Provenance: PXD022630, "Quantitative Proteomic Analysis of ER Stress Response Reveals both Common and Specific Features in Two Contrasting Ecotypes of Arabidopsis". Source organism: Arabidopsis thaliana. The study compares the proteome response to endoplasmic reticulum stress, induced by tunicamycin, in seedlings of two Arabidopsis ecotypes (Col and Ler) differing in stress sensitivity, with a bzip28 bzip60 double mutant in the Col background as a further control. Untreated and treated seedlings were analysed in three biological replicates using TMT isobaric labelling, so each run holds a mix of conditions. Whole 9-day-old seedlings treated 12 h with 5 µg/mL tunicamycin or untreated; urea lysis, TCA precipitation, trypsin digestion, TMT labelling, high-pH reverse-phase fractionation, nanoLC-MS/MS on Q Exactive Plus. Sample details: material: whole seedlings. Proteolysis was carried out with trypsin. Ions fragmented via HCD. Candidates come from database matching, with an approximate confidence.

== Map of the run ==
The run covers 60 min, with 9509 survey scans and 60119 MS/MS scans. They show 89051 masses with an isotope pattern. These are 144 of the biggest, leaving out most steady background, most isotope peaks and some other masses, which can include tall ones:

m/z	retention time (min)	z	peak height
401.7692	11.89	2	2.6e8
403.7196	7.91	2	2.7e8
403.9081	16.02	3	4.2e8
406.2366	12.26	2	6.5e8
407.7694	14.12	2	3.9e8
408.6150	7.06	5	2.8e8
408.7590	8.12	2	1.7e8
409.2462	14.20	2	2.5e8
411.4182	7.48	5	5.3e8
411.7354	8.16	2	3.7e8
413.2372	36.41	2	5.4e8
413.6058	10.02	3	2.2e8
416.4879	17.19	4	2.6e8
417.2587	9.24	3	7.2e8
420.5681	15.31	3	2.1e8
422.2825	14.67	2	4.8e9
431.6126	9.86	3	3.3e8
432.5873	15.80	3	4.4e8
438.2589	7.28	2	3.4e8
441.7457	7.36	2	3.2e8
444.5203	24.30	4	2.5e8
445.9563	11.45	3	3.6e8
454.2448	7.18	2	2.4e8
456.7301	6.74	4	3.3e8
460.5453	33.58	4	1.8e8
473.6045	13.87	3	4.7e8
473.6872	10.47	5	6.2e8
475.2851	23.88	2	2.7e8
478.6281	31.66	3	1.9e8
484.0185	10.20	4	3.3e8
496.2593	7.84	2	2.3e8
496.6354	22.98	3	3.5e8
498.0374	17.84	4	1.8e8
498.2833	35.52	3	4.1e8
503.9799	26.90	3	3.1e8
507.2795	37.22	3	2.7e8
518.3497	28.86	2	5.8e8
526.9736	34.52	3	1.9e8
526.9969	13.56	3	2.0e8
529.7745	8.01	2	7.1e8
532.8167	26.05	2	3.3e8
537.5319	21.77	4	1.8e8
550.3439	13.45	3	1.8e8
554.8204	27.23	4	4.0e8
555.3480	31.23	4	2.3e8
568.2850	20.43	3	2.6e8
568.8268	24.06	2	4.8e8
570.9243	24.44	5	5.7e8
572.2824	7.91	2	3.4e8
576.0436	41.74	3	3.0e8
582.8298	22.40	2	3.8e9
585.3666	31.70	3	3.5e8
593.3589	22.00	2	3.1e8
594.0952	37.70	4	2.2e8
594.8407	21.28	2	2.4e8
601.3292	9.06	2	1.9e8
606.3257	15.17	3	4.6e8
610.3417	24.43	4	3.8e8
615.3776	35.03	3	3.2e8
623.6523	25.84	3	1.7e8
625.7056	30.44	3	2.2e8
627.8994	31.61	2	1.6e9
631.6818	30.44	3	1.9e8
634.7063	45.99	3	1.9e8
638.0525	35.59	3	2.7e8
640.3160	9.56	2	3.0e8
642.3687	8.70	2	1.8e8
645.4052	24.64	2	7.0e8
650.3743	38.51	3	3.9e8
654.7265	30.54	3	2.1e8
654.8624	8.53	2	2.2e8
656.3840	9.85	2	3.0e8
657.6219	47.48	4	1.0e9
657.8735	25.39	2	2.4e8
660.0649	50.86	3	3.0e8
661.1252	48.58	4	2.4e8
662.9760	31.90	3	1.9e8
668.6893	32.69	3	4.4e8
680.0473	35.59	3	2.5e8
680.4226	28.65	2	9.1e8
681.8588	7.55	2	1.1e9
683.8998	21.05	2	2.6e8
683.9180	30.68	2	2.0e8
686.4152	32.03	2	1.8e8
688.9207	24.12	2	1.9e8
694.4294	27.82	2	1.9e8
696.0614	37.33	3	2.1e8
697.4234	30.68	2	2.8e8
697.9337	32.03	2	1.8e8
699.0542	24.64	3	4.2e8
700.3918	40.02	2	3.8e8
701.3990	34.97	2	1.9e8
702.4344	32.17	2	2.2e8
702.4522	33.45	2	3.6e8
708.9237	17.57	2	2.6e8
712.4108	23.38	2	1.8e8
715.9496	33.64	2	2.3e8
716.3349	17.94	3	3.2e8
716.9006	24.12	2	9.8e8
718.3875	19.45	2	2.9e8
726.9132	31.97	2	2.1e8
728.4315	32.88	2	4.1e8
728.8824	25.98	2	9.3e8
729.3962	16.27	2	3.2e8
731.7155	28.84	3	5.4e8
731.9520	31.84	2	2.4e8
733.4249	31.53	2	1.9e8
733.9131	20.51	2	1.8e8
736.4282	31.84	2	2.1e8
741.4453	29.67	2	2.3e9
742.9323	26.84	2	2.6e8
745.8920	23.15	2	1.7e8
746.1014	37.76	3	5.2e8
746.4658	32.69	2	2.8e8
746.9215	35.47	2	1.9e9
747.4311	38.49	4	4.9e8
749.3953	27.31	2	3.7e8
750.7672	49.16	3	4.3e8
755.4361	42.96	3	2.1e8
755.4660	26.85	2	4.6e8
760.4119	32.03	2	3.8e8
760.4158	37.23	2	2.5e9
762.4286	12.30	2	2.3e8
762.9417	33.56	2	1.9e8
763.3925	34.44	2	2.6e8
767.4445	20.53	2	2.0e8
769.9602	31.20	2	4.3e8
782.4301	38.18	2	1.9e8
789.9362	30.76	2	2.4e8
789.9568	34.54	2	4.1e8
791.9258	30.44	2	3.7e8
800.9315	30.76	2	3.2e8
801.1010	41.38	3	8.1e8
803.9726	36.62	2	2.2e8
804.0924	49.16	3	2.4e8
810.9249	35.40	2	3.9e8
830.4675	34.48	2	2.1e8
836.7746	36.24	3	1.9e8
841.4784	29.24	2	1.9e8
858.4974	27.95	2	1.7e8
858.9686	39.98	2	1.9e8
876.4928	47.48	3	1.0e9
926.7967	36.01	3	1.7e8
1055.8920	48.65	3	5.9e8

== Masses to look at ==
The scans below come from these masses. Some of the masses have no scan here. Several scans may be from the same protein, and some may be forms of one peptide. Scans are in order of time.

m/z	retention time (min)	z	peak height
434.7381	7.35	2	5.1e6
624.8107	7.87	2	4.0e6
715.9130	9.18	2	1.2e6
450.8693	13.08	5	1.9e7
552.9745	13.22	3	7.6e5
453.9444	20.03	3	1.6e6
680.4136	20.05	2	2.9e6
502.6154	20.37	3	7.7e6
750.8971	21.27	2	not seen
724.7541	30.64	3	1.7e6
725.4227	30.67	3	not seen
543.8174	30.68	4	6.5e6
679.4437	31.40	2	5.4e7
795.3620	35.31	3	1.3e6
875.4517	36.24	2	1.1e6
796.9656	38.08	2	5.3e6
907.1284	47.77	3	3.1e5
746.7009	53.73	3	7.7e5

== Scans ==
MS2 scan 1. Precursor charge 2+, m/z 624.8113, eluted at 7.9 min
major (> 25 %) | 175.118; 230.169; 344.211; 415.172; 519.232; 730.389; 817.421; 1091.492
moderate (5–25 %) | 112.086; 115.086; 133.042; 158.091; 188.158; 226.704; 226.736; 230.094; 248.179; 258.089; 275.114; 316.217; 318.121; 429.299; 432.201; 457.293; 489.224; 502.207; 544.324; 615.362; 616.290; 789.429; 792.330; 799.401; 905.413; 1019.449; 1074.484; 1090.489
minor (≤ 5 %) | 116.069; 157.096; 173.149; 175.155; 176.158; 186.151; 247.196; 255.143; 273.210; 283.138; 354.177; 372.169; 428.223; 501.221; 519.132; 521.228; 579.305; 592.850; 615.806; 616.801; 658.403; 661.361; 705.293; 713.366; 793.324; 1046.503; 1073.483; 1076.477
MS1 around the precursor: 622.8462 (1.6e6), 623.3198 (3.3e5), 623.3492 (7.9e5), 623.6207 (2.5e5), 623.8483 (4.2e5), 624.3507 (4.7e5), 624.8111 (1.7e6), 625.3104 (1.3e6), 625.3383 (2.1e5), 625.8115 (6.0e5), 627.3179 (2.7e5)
Ions assigned: y1+ +R at 175.12, y3+ +PC(cam) at 432.20, y4+ +S at 519.23, y6+ +AD at 705.29, y7+ +S at 792.33, y8+ +I at 905.41, b1+ +(tmt)-N at 344.21, b2+ +I at 457.29, b3+ +S at 544.32, b4+ +A at 615.36, b5+ +D at 730.39, b6+ +S at 817.42, y1-NH3+ at 158.09, y2-NH3+ at 318.12, y3-NH3+ at 415.17, y4-H2O+ at 501.22, y4-NH3+ at 502.21, b5-NH3+ at 713.37, b6-H2O+ at 799.40, a1+ at 316.22, a2+ at 429.30, a6+ at 789.43, precursor-H2O++ at 615.81, precursor-NH3++ at 616.29, internal PC(cam)-CO at 230.09, internal PC(cam) at 258.09, imm(R-NH3) at 112.09, imm(C(cam)) at 133.04, intact tag at 230.17, precursor-NH3++ M+1 at 616.80, y7+ M+1 at 793.32
ID: (tmt)-NISADSPC(cam)R
How sure: secure
Protein: NAD(P)-binding Rossmann-fold superfamily protein (At3g20790, A0A384L043)

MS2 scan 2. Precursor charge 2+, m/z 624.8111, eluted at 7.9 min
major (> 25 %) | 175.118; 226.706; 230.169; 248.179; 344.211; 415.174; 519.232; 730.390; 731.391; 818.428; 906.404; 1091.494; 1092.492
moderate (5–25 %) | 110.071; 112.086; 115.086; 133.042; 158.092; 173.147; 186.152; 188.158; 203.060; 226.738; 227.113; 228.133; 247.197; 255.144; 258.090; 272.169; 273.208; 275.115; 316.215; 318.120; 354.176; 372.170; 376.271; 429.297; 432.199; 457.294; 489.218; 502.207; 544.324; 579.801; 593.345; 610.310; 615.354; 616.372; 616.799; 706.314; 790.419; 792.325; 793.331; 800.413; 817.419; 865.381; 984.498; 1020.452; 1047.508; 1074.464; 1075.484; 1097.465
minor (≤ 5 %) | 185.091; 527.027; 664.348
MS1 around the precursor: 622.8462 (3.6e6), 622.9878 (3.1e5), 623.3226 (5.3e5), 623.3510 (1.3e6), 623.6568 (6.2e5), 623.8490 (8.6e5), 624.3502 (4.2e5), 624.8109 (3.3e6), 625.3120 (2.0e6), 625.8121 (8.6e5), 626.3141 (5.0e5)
The same precursor as scan 1 and at about the same time. Recurring here: scan 1's b2+, b3+, b5+, b6+, y1+, y3+, y4+ and y7+.
Ions assigned: y1+ +R at 175.12, y3+ +PC(cam) at 432.20, y4+ +S at 519.23, y7+ +SAD at 792.33, b1+ +(tmt)-N at 344.21, b2+ +I at 457.29, b3+ +S at 544.32, b5+ +AD at 730.39, b6+ +S at 817.42, y1-NH3+ at 158.09, y2-NH3+ at 318.12, y3-NH3+ at 415.17, y4-NH3+ at 502.21, a1+ at 316.22, a2+ at 429.30, internal SP at 185.09, internal PC(cam) at 258.09, imm(R-NH3) at 112.09, imm(C(cam)) at 133.04, intact tag at 230.17
ID: (tmt)-NISADSPC(cam)R
How sure: secure
Protein: NAD(P)-binding Rossmann-fold superfamily protein (At3g20790, A0A384L043)

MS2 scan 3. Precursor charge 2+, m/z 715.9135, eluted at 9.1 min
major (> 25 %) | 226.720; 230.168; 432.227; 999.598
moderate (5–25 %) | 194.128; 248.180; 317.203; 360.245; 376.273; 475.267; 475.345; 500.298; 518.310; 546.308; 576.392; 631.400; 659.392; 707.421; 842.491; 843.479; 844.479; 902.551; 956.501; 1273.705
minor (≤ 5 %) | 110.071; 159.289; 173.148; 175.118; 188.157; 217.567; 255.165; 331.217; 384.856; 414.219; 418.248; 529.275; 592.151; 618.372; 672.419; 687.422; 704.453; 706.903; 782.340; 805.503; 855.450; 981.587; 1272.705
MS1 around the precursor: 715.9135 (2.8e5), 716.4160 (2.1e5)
Ions assigned: y1+ +K(tmt) at 376.27, y2+ +V at 475.35, y3+ +T at 576.39, y4+ +Q at 704.45, y5+ +T at 805.50, y6+ +P at 902.55, y7+ +P at 999.60, y7++ at 500.30, b1+ +(tmt)-S at 317.20, b2+ +D at 432.23, b3+ +P at 529.28, b6+ +PTQ at 855.45, b7+ +T at 956.50, y4-NH3+ at 687.42, y7-H2O+ at 981.59, b2-H2O+ at 414.22, precursor-H2O++ at 706.90, precursor-NH3++ at 707.42, intact tag at 230.17
ID: (tmt)-SDPPTQTVK(tmt)
How sure: secure
Protein: hypothetical protein (AT9943_LOCUS16536, A0A7G2F559)

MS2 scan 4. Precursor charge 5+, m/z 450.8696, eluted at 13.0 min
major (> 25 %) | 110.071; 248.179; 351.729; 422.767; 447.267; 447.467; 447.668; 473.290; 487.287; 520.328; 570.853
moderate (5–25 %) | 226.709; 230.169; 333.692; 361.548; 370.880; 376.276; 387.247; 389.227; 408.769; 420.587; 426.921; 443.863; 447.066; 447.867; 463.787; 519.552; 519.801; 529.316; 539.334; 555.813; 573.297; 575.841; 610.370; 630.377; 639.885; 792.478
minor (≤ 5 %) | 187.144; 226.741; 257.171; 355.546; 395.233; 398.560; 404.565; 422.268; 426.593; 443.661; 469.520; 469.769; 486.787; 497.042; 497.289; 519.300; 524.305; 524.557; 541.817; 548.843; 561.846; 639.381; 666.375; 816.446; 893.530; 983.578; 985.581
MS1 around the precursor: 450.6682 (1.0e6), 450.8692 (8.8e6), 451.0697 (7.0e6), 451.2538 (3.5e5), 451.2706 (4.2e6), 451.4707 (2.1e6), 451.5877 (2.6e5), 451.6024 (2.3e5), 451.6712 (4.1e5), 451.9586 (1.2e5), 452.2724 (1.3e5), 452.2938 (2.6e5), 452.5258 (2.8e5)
Ions assigned: no ion series assigned
ID: none found

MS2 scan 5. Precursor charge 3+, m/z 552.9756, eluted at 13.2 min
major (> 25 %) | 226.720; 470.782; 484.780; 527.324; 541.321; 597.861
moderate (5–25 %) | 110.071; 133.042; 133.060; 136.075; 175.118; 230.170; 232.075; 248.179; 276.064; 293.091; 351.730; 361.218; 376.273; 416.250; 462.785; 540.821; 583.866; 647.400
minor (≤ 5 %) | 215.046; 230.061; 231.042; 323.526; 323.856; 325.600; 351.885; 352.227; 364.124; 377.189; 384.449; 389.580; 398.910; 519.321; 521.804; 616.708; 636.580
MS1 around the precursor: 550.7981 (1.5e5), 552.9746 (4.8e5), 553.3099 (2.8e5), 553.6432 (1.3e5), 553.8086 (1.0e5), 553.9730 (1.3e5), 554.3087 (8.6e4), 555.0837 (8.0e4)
Ions assigned: y1+ +N at 133.06, y2+ +C(cam) at 293.09, y3+ +A at 364.12, b2++ +(tmt)-K(tmt)D at 351.73, b3++ +E at 416.25, b4++ +H at 484.78, b5++ +L at 541.32, b6++ +I at 597.86, b7++ +V at 647.40, y2-NH3+ at 276.06, internal AC(cam) at 232.08, imm(H) at 110.07, imm(C(cam)) at 133.04, intact tag at 230.17, b2++ M+1 at 352.23
ID: (tmt)-K(tmt)DEHLIVAC(cam)N
How sure: secure
Protein: Protein HIGH ARSENIC CONTENT 1, mitochondrial (HAC1, Q8RUD6)

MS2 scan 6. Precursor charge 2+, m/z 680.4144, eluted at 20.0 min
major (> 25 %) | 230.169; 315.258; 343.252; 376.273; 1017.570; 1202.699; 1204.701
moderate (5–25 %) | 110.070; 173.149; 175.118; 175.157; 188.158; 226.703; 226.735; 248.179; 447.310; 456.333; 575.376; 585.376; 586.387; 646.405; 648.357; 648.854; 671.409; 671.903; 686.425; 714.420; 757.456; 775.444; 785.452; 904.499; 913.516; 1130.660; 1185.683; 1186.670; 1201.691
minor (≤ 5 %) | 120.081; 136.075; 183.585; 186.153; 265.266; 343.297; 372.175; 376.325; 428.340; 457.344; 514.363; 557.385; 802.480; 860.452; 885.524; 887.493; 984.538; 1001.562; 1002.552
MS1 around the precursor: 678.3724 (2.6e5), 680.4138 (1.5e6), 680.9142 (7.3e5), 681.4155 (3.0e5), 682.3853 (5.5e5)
Ions assigned: y1+ +K(tmt) at 376.27, y2+ +A at 447.31, y3+ +Q at 575.38, y4+ +A at 646.41, y5+ +E at 775.44, y6+ +E at 904.50, y7+ +L at 1017.57, b1+ +(tmt)-I at 343.25, b2+ +L at 456.33, b3+ +E at 585.38, b4+ +E at 714.42, b5+ +A at 785.45, b6+ +Q at 913.52, b7+ +A at 984.54, a1+ at 315.26, a2+ at 428.34, a3+ at 557.39, a4+ at 686.43, a5+ at 757.46, a6+ at 885.52, precursor-H2O++ at 671.41, precursor-NH3++ at 671.90, internal LEE at 372.18, intact tag at 230.17, b2+ M+1 at 457.34, b3+ M+1 at 586.39
ID: (tmt)-ILEEAQAK(tmt)
How sure: secure
Protein: hypothetical protein (AT9943_LOCUS16536, A0A7G2F559)

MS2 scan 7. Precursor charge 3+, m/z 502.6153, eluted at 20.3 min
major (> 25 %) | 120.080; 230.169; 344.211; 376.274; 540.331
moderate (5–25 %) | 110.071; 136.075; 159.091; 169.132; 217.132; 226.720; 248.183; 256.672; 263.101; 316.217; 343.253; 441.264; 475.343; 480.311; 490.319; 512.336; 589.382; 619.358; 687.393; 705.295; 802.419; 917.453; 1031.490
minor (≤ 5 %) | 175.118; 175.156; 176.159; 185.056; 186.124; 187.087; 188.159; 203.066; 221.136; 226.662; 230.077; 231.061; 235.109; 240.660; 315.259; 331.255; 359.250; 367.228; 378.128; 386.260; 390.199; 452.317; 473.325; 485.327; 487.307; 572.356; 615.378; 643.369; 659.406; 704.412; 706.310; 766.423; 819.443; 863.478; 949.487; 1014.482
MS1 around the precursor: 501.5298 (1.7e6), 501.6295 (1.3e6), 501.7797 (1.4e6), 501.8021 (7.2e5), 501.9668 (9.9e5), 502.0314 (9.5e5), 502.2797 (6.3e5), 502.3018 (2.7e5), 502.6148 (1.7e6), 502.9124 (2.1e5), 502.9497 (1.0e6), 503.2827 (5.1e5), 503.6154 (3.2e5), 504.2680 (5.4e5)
Ions assigned: y1+ +K(tmt) at 376.27, y2+ +V at 475.34, y3+ +N at 589.38, y4+ +D at 704.41, y5+ +D at 819.44, b1+ +(tmt)-N at 344.21, b2+ +P at 441.26, b3+ +V at 540.33, b4+ +F at 687.39, b5+ +D at 802.42, b6+ +D at 917.45, b7+ +N at 1031.49, y1-NH3+ at 359.25, y3-NH3+ at 572.36, y6-NH3+ at 949.49, b7-NH3+ at 1014.48, a1+ at 316.22, a3+ at 512.34, a4+ at 659.41, internal DD-CO at 203.07, internal DN at 230.08, internal DD at 231.06, internal FD-CO at 235.11, internal FD at 263.10, internal FDD at 378.13, imm(F) at 120.08, intact tag at 230.17
ID: (tmt)-NPVFDDNVK(tmt)
How sure: secure
Protein: C2 domain-containing protein (Q9FJ58)

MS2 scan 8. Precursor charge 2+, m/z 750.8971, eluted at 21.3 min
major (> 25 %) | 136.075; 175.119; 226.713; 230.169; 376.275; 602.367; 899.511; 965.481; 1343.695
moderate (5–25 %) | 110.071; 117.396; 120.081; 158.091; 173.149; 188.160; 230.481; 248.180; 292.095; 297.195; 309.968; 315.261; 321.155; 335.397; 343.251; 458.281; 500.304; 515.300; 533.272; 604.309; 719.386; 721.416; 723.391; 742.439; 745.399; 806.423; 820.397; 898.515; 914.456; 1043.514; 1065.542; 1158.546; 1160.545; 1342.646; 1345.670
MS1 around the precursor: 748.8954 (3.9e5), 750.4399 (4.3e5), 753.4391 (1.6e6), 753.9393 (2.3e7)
Ions assigned: y1+ +R at 175.12, y8+ at 914.46, y9+ +E at 1043.51, y10+ +D at 1158.55, b1+ +(tmt)-I at 343.25, b2+ +D at 458.28, b5+ +EGT at 745.40, b7+ +YG at 965.48, y1-NH3+ at 158.09, y2-NH3+ at 321.16, a1+ at 315.26, imm(Y) at 136.08, intact tag at 230.17
ID: (tmt)-IDEGTYGVVYR
How sure: secure
Protein: cyclin-dependent kinase (AT9943_LOCUS4874, A0A7G2E4R9)

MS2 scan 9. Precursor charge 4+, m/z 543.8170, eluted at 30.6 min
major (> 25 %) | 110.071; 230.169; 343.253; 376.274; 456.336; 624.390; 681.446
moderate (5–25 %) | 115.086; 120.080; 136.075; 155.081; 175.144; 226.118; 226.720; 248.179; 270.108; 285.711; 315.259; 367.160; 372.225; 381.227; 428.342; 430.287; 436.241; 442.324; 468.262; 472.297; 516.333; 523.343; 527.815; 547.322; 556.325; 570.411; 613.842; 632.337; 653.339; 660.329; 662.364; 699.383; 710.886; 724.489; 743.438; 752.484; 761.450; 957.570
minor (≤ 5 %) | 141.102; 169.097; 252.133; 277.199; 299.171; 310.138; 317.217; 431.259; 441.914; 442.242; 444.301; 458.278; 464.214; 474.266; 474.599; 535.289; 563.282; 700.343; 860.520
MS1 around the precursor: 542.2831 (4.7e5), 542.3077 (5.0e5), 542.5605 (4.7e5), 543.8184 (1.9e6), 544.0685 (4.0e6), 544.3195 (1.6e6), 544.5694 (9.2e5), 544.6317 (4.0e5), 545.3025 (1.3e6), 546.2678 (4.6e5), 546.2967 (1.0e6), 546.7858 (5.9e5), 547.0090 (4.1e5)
Ions assigned: y1+ +K(tmt) at 376.27, y2+ +F at 523.34, y3+ +T at 624.39, y4+ +H at 761.45, y4++ at 381.23, y5+ +V at 860.52, y6+ +P at 957.57, y7++ +P at 527.82, y8++ +G at 556.33, y9++ +D at 613.84, y10++ +P at 662.36, y10+++ at 441.91, y11++ +P at 710.89, y11+++ at 474.27, b1+ +(tmt)-L at 343.25, b2+ +I at 456.34, b4+ +PQ at 681.45, b5+ +A at 752.48, y4-H2O+ at 743.44, y4-H2O++ at 372.23, y8-H2O++ at 547.32, a1+ at 315.26, a2+ at 428.34, a5+ at 724.49, internal AP-CO at 141.10, internal GP at 155.08, internal AP at 169.10, internal PQ at 226.12, internal GPP at 252.13, internal PDG at 270.11, internal PPD at 310.14, internal PPDG at 367.16, internal PPDGP at 464.21, internal PDGPPV at 563.28, imm(H) at 110.07, imm(F) at 120.08, intact tag at 230.17, y10+++ M+1 at 442.24, y11+++ M+1 at 474.60
ID: (tmt)-LIPQAPPDGPPVHTFK(tmt)
How sure: secure
Protein: Protochlorophyllide-dependent translocon component 52, chloroplastic (PTC52, Q8W496)

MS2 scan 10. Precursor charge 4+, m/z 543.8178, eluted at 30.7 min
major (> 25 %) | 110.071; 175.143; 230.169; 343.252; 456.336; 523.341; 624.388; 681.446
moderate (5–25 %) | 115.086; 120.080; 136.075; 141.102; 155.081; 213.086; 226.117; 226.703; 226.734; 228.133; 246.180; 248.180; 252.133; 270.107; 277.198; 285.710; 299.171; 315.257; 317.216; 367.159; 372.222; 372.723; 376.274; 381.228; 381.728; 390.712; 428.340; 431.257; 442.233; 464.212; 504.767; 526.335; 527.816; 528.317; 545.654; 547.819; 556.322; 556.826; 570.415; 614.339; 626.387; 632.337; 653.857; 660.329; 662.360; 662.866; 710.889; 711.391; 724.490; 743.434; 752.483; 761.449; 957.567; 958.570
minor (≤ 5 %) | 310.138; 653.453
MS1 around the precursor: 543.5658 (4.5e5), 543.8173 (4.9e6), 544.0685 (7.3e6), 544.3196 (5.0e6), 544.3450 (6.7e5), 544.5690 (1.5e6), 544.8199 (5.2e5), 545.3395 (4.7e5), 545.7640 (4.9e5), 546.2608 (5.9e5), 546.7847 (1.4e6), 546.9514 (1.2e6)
The same precursor as scan 9 and at about the same time. Recurring here: scan 9's y3+, y4+, y4++, y6+, y7++, y8++, y10++ and y11++.
Ions assigned: y1+ +K(tmt) at 376.27, y2+ +F at 523.34, y3+ +T at 624.39, y4+ +H at 761.45, y4++ at 381.23, y6+ +PV at 957.57, y7++ +P at 527.82, y8++ +G at 556.32, y10++ +PD at 662.36, y11++ +P at 710.89, b1+ +(tmt)-L at 343.25, b2+ +I at 456.34, b4+ +PQ at 681.45, b5+ +A at 752.48, y4-H2O+ at 743.43, y4-H2O++ at 372.22, a1+ at 315.26, a2+ at 428.34, a4+ at 653.45, a5+ at 724.49, internal GP at 155.08, internal PD at 213.09, internal PQ at 226.12, internal GPP at 252.13, internal PDG at 270.11, internal PPD at 310.14, internal PPDG at 367.16, internal PPDGP at 464.21, imm(H) at 110.07, imm(F) at 120.08, intact tag at 230.17, y7++ M+1 at 528.32, y6+ M+1 at 958.57
ID: (tmt)-LIPQAPPDGPPVHTFK(tmt)
How sure: secure
Protein: Protochlorophyllide-dependent translocon component 52, chloroplastic (PTC52, Q8W496)

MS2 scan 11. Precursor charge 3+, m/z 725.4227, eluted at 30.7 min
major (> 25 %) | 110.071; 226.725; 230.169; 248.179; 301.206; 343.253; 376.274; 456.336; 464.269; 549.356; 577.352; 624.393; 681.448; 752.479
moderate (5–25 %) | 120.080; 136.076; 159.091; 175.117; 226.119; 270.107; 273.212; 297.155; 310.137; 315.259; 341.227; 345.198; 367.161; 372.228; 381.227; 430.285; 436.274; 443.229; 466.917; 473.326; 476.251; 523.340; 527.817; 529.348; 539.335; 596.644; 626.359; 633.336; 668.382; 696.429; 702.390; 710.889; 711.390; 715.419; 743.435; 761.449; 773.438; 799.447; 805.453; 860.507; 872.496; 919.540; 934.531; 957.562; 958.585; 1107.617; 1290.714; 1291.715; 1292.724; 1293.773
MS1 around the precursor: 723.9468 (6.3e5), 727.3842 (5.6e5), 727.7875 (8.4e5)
Ions assigned: y1+ +K(tmt) at 376.27, y2+ +F at 523.34, y3+ +T at 624.39, y4+ +H at 761.45, y4++ at 381.23, y5+ +V at 860.51, y6+ +P at 957.56, y7++ +P at 527.82, y11++ at 710.89, b1+ +(tmt)-L at 343.25, b2+ +I at 456.34, b4+ +PQ at 681.45, b5+ +A at 752.48, y4-H2O+ at 743.44, y4-H2O++ at 372.23, y11-NH3++ at 702.39, a1+ at 315.26, internal PDG at 270.11, internal PQA at 297.16, internal PPD at 310.14, internal PPDG at 367.16, imm(H) at 110.07, imm(F) at 120.08, intact tag at 230.17, y11++ M+1 at 711.39
ID: (tmt)-LIPQAPPDGPPVHTFK(tmt) with an M+2 precursor
How sure: secure
Protein: Protochlorophyllide-dependent translocon component 52, chloroplastic (PTC52, Q8W496)

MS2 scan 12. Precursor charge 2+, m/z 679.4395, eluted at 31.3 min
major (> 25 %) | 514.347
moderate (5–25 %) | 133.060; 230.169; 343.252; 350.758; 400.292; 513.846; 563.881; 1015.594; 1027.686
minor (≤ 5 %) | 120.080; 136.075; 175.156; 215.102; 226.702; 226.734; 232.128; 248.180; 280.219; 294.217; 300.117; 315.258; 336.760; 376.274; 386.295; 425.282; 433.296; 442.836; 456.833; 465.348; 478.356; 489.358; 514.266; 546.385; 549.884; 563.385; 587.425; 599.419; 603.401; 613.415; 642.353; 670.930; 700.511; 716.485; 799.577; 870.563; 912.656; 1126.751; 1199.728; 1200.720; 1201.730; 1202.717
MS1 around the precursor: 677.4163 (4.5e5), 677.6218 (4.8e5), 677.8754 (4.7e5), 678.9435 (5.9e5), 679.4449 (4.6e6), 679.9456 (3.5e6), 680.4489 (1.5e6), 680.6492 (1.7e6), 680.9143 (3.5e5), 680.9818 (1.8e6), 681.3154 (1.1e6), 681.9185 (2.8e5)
Ions assigned: y1+ +N at 133.06, y2+ +V at 232.13, b1+ +(tmt)-K(tmt) at 587.43, b2+ +L at 700.51, b3+ +V at 799.58, b4+ +L at 912.66, b4++ at 456.83, b5+ +D at 1027.69, b5++ at 514.35, b6+ +V at 1126.75, b6++ at 563.88, b7++ +V at 613.42, y2-NH3+ at 215.10, precursor-NH3++ at 670.93, intact tag at 230.17
ID: (tmt)-K(tmt)LVLDVVN
How sure: probable
Protein: Cytochrome c1 1, heme protein, mitochondrial (CYC1-1, Q9LK29) (or a close relative)

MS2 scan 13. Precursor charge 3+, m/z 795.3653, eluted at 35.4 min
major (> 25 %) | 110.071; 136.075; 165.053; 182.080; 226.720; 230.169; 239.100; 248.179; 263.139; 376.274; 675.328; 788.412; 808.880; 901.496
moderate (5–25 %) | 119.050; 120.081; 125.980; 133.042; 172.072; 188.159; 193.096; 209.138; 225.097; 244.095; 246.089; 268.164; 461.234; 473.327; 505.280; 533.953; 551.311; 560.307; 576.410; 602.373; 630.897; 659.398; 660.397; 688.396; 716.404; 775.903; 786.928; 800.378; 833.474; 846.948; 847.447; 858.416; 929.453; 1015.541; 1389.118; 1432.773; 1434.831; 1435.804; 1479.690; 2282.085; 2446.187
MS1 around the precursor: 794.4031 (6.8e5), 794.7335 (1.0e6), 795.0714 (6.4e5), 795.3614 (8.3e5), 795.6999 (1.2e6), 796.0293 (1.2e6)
Ions assigned: y1+ +Y at 182.08, y2+ +G at 239.10, b2+ +(tmt)-AC(cam) at 461.23, b3+ +V at 560.31, b4+ +D at 675.33, b5+ +L at 788.41, b6+ +L at 901.50, b7+ +N at 1015.54, b11+ at 1479.69, b12++ +H at 808.88, b13++ +V at 858.42, b12-NH3++ at 800.38, internal GGG at 172.07, internal NE at 244.10, internal NM at 246.09, imm(H) at 110.07, imm(C(cam)) at 133.04, imm(Y) at 136.08, intact tag at 230.17
ID: (tmt)-AC(cam)VDLLNEGYDHVANMGGGY
How sure: secure
Protein: Protein HIGH ARSENIC CONTENT 1, mitochondrial (HAC1, Q8RUD6)

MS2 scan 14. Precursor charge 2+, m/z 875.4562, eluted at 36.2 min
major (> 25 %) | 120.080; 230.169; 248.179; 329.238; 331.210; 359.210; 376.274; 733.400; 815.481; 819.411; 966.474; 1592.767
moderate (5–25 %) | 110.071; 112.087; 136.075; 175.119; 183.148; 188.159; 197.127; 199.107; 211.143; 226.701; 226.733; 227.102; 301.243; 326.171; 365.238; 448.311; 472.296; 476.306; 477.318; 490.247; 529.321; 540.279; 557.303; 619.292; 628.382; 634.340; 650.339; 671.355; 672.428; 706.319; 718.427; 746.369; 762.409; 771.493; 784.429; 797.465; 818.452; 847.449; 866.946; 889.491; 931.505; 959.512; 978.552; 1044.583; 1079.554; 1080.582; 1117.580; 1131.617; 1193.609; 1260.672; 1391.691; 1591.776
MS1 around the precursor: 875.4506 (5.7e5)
Ions assigned: y1+ +R at 175.12, y3+ +VG at 331.21, y5+ +PE at 557.30, y6+ +N at 671.36, y7+ +L at 784.43, y8+ +F at 931.51, y9+ +L at 1044.58, y10+ +S at 1131.62, y11+ +E at 1260.67, y12+ +M at 1391.69, b1+ +(tmt)-E at 359.21, b2+ +M at 490.25, b3+ +E at 619.29, b4+ +S at 706.32, b5+ +L at 819.41, b6+ +F at 966.47, b7+ +L at 1079.55, b8+ +N at 1193.61, y5-NH3+ at 540.28, precursor-NH3++ at 866.95, internal PEV at 326.17, imm(R-NH3) at 112.09, imm(F) at 120.08, intact tag at 230.17
ID: (tmt)-EMESLFLNPEVGR
How sure: secure
Protein: DNA repair REX1-B protein (A0MFD8)

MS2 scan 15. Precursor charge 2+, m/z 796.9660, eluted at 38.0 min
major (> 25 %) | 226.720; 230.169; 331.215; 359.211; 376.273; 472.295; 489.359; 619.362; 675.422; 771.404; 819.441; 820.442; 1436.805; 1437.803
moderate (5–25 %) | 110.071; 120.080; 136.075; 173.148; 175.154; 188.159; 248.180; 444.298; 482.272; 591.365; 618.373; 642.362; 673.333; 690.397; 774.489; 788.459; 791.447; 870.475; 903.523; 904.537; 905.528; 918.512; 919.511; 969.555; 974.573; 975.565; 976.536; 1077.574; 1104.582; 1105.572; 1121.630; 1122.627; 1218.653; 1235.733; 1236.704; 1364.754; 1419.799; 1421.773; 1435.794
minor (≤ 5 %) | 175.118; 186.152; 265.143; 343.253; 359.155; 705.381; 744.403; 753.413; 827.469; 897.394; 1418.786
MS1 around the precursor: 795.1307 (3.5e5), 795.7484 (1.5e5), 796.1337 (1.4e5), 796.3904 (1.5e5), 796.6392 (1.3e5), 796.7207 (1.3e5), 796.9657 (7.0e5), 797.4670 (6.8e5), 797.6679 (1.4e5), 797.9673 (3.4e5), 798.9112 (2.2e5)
Ions assigned: y1+ +K(tmt) at 376.27, y2+ +L at 489.36, y4+ +GE at 675.42, y5+ +V at 774.49, y6+ +E at 903.52, y7+ +A at 974.57, y8+ +F at 1121.63, b1+ +(tmt)-E at 359.21, b2+ +L at 472.30, b3+ +F at 619.36, b4+ +A at 690.40, b5+ +E at 819.44, b6+ +V at 918.51, b8+ +GE at 1104.58, a1+ at 331.22, a2+ at 444.30, a3+ at 591.37, a5+ at 791.45, precursor-NH3++ at 788.46, imm(F) at 120.08, intact tag at 230.17
ID: (tmt)-ELFAEVGELK(tmt)
How sure: secure
Protein: THO complex subunit 4A (ALY1, Q8L773)

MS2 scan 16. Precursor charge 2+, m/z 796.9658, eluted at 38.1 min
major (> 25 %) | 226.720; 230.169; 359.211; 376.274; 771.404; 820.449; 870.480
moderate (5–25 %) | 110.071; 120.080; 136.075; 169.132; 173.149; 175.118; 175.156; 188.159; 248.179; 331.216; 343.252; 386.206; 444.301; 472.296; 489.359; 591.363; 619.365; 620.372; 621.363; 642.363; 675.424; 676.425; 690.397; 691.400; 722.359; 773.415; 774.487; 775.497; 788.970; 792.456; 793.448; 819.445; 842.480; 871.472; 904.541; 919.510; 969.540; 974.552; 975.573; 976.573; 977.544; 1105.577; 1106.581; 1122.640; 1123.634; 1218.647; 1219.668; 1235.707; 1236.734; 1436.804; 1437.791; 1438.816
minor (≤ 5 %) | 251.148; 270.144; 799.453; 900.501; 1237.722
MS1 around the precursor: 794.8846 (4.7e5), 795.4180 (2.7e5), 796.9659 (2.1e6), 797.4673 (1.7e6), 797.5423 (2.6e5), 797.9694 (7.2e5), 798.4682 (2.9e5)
The same precursor as scan 15 and at about the same time. The peaks in common include that scan's b2+, b3+, b4+, b5+, y1+, y2+, y4+ and y5+.
Ions assigned: y1+ +K(tmt) at 376.27, y2+ +L at 489.36, y4+ +GE at 675.42, y5+ +V at 774.49, b1+ +(tmt)-E at 359.21, b2+ +L at 472.30, b3+ +F at 619.37, b4+ +A at 690.40, b5+ +E at 819.45, b6-H2O+ at 900.50, a1+ at 331.22, a2+ at 444.30, a3+ at 591.36, imm(F) at 120.08, intact tag at 230.17
ID: (tmt)-ELFAEVGELK(tmt)
How sure: secure
Protein: THO complex subunit 4A (ALY1, Q8L773)

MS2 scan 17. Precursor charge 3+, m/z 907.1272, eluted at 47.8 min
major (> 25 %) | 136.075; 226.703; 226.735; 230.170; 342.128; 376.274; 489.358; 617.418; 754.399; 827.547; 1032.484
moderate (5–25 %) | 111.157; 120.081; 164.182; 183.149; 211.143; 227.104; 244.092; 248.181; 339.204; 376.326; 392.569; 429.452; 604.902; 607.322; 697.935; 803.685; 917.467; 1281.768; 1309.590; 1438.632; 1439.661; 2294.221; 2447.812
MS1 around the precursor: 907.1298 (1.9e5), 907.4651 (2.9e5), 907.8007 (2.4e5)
Ions assigned: y1+ +K(tmt) at 376.27, y2+ +L at 489.36, y3+ +Q at 617.42, y5+ +PL at 827.55, y9+ at 1281.77, b3+ +(tmt)-EFT at 607.32, b4+ +F at 754.40, b5+ +Y at 917.47, b6+ +D at 1032.48, b8+ +YN at 1309.59, b9+ +E at 1438.63, internal LP-CO at 183.15, internal LP at 211.14, internal EP at 227.10, internal NE at 244.09, internal PLQ at 339.20, internal PED at 342.13, imm(F) at 120.08, imm(Y) at 136.08, intact tag at 230.17
ID: (tmt)-EFTFYDYNEPEDLPLQLK(tmt)
How sure: secure
Protein: Protein-lysine N-methyltransferase C24_LOCUS16107 (C24_LOCUS16107, A0A5S9XMN1)

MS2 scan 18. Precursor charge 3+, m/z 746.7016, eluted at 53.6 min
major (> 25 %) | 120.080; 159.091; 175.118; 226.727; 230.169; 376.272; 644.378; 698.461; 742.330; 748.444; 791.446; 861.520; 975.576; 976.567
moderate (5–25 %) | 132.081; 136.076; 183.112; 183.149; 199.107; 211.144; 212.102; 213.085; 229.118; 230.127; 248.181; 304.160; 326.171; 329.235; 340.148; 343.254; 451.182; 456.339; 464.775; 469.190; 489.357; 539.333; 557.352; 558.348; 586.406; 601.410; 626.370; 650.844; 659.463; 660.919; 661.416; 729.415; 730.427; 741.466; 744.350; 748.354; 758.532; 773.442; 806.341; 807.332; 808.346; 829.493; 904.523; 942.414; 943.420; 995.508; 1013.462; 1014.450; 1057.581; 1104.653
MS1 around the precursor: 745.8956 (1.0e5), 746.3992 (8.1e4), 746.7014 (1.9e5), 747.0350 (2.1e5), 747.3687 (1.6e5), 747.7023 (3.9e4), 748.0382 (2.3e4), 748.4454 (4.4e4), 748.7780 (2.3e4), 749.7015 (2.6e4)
Ions assigned: y1+ +R at 175.12, y2+ +E at 304.16, y6+ at 806.34, b3+ +(tmt)-DIV at 557.35, b4+ +S at 644.38, b5+ +F at 791.45, b6+ +L at 904.52, b7+ +A at 975.58, y6-CH4SO+ at 742.33, y8-CH4SO+ at 942.41, y9-CH4SO+ at 1013.46, b3-H2O+ at 539.33, b4-H2O+ at 626.37, b5-H2O+ at 773.44, imm(F) at 120.08, imm(W) at 159.09, intact tag at 230.17, b3+ M+1 at 558.35, y6+ M+1 at 807.33, y6+ M+2 at 808.35, y8-CH4SO+ M+1 at 943.42, b7+ M+1 at 976.57, y9-CH4SO+ M+1 at 1014.45
ID: (tmt)-DIVSFLAWAAEPEM(ox)EER
How sure: secure
Protein: Cytochrome c1 1, heme protein, mitochondrial (CYC1-1, Q9LK29)

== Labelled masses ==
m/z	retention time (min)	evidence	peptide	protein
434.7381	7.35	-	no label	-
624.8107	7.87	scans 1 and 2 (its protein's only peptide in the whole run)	(tmt)-NISADSPC(cam)R	NAD(P)-binding Rossmann-fold superfamily protein (A0A384L043) (rests on one peptide)
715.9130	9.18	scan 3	(tmt)-SDPPTQTVK(tmt)	hypothetical protein (A0A7G2F559)
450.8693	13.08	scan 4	no label	-
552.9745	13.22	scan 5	(tmt)-K(tmt)DEHLIVAC(cam)N	HAC1
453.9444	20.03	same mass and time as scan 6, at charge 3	(tmt)-ILEEAQAK(tmt)	hypothetical protein (A0A7G2F559)
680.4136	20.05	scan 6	(tmt)-ILEEAQAK(tmt)	hypothetical protein (A0A7G2F559)
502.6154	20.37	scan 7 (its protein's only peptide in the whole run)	(tmt)-NPVFDDNVK(tmt)	C2 domain-containing protein (Q9FJ58) (rests on one peptide)
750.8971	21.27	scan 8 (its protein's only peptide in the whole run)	(tmt)-IDEGTYGVVYR	cyclin-dependent kinase (A0A7G2E4R9) (rests on one peptide)
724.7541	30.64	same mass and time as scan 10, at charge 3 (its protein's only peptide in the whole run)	(tmt)-LIPQAPPDGPPVHTFK(tmt)	PTC52 (rests on one peptide)
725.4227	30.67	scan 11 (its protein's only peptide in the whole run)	(tmt)-LIPQAPPDGPPVHTFK(tmt) with an M+2 precursor	PTC52 (rests on one peptide)
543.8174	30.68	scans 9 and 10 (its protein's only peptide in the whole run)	(tmt)-LIPQAPPDGPPVHTFK(tmt)	PTC52 (rests on one peptide)
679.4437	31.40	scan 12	(tmt)-K(tmt)LVLDVVN	CYC1-1 (or a close relative)
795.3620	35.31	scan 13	(tmt)-AC(cam)VDLLNEGYDHVANMGGGY	HAC1
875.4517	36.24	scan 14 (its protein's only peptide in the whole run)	(tmt)-EMESLFLNPEVGR	DNA repair REX1-B protein (A0MFD8) (rests on one peptide)
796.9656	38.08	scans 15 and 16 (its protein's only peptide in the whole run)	(tmt)-ELFAEVGELK(tmt)	ALY1 (rests on one peptide)
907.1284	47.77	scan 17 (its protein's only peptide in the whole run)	(tmt)-EFTFYDYNEPEDLPLQLK(tmt)	Protein-lysine N-methyltransferase C24_LOCUS16107 (A0A5S9XMN1) (rests on one peptide)
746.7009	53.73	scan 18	(tmt)-DIVSFLAWAAEPEM(ox)EER	CYC1-1

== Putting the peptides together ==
- Scans 3 and 6: 2 peptides of hypothetical protein (AT9943_LOCUS16536, A0A7G2F559). These scans cover residues 80-88 and 440-447 of its 869 residues.
- Scans 5 and 13: 2 peptides of Protein HIGH ARSENIC CONTENT 1, mitochondrial (HAC1, Q8RUD6). These scans cover residues 105-114 and 122-141 of its 169 residues.
- Scans 12 and 18: 2 peptides of Cytochrome c1 1, heme protein, mitochondrial (CYC1-1, Q9LK29). These scans cover residues 251-267 and 300-307 of its 307 residues. 1 of the peptides could also come from a close relative.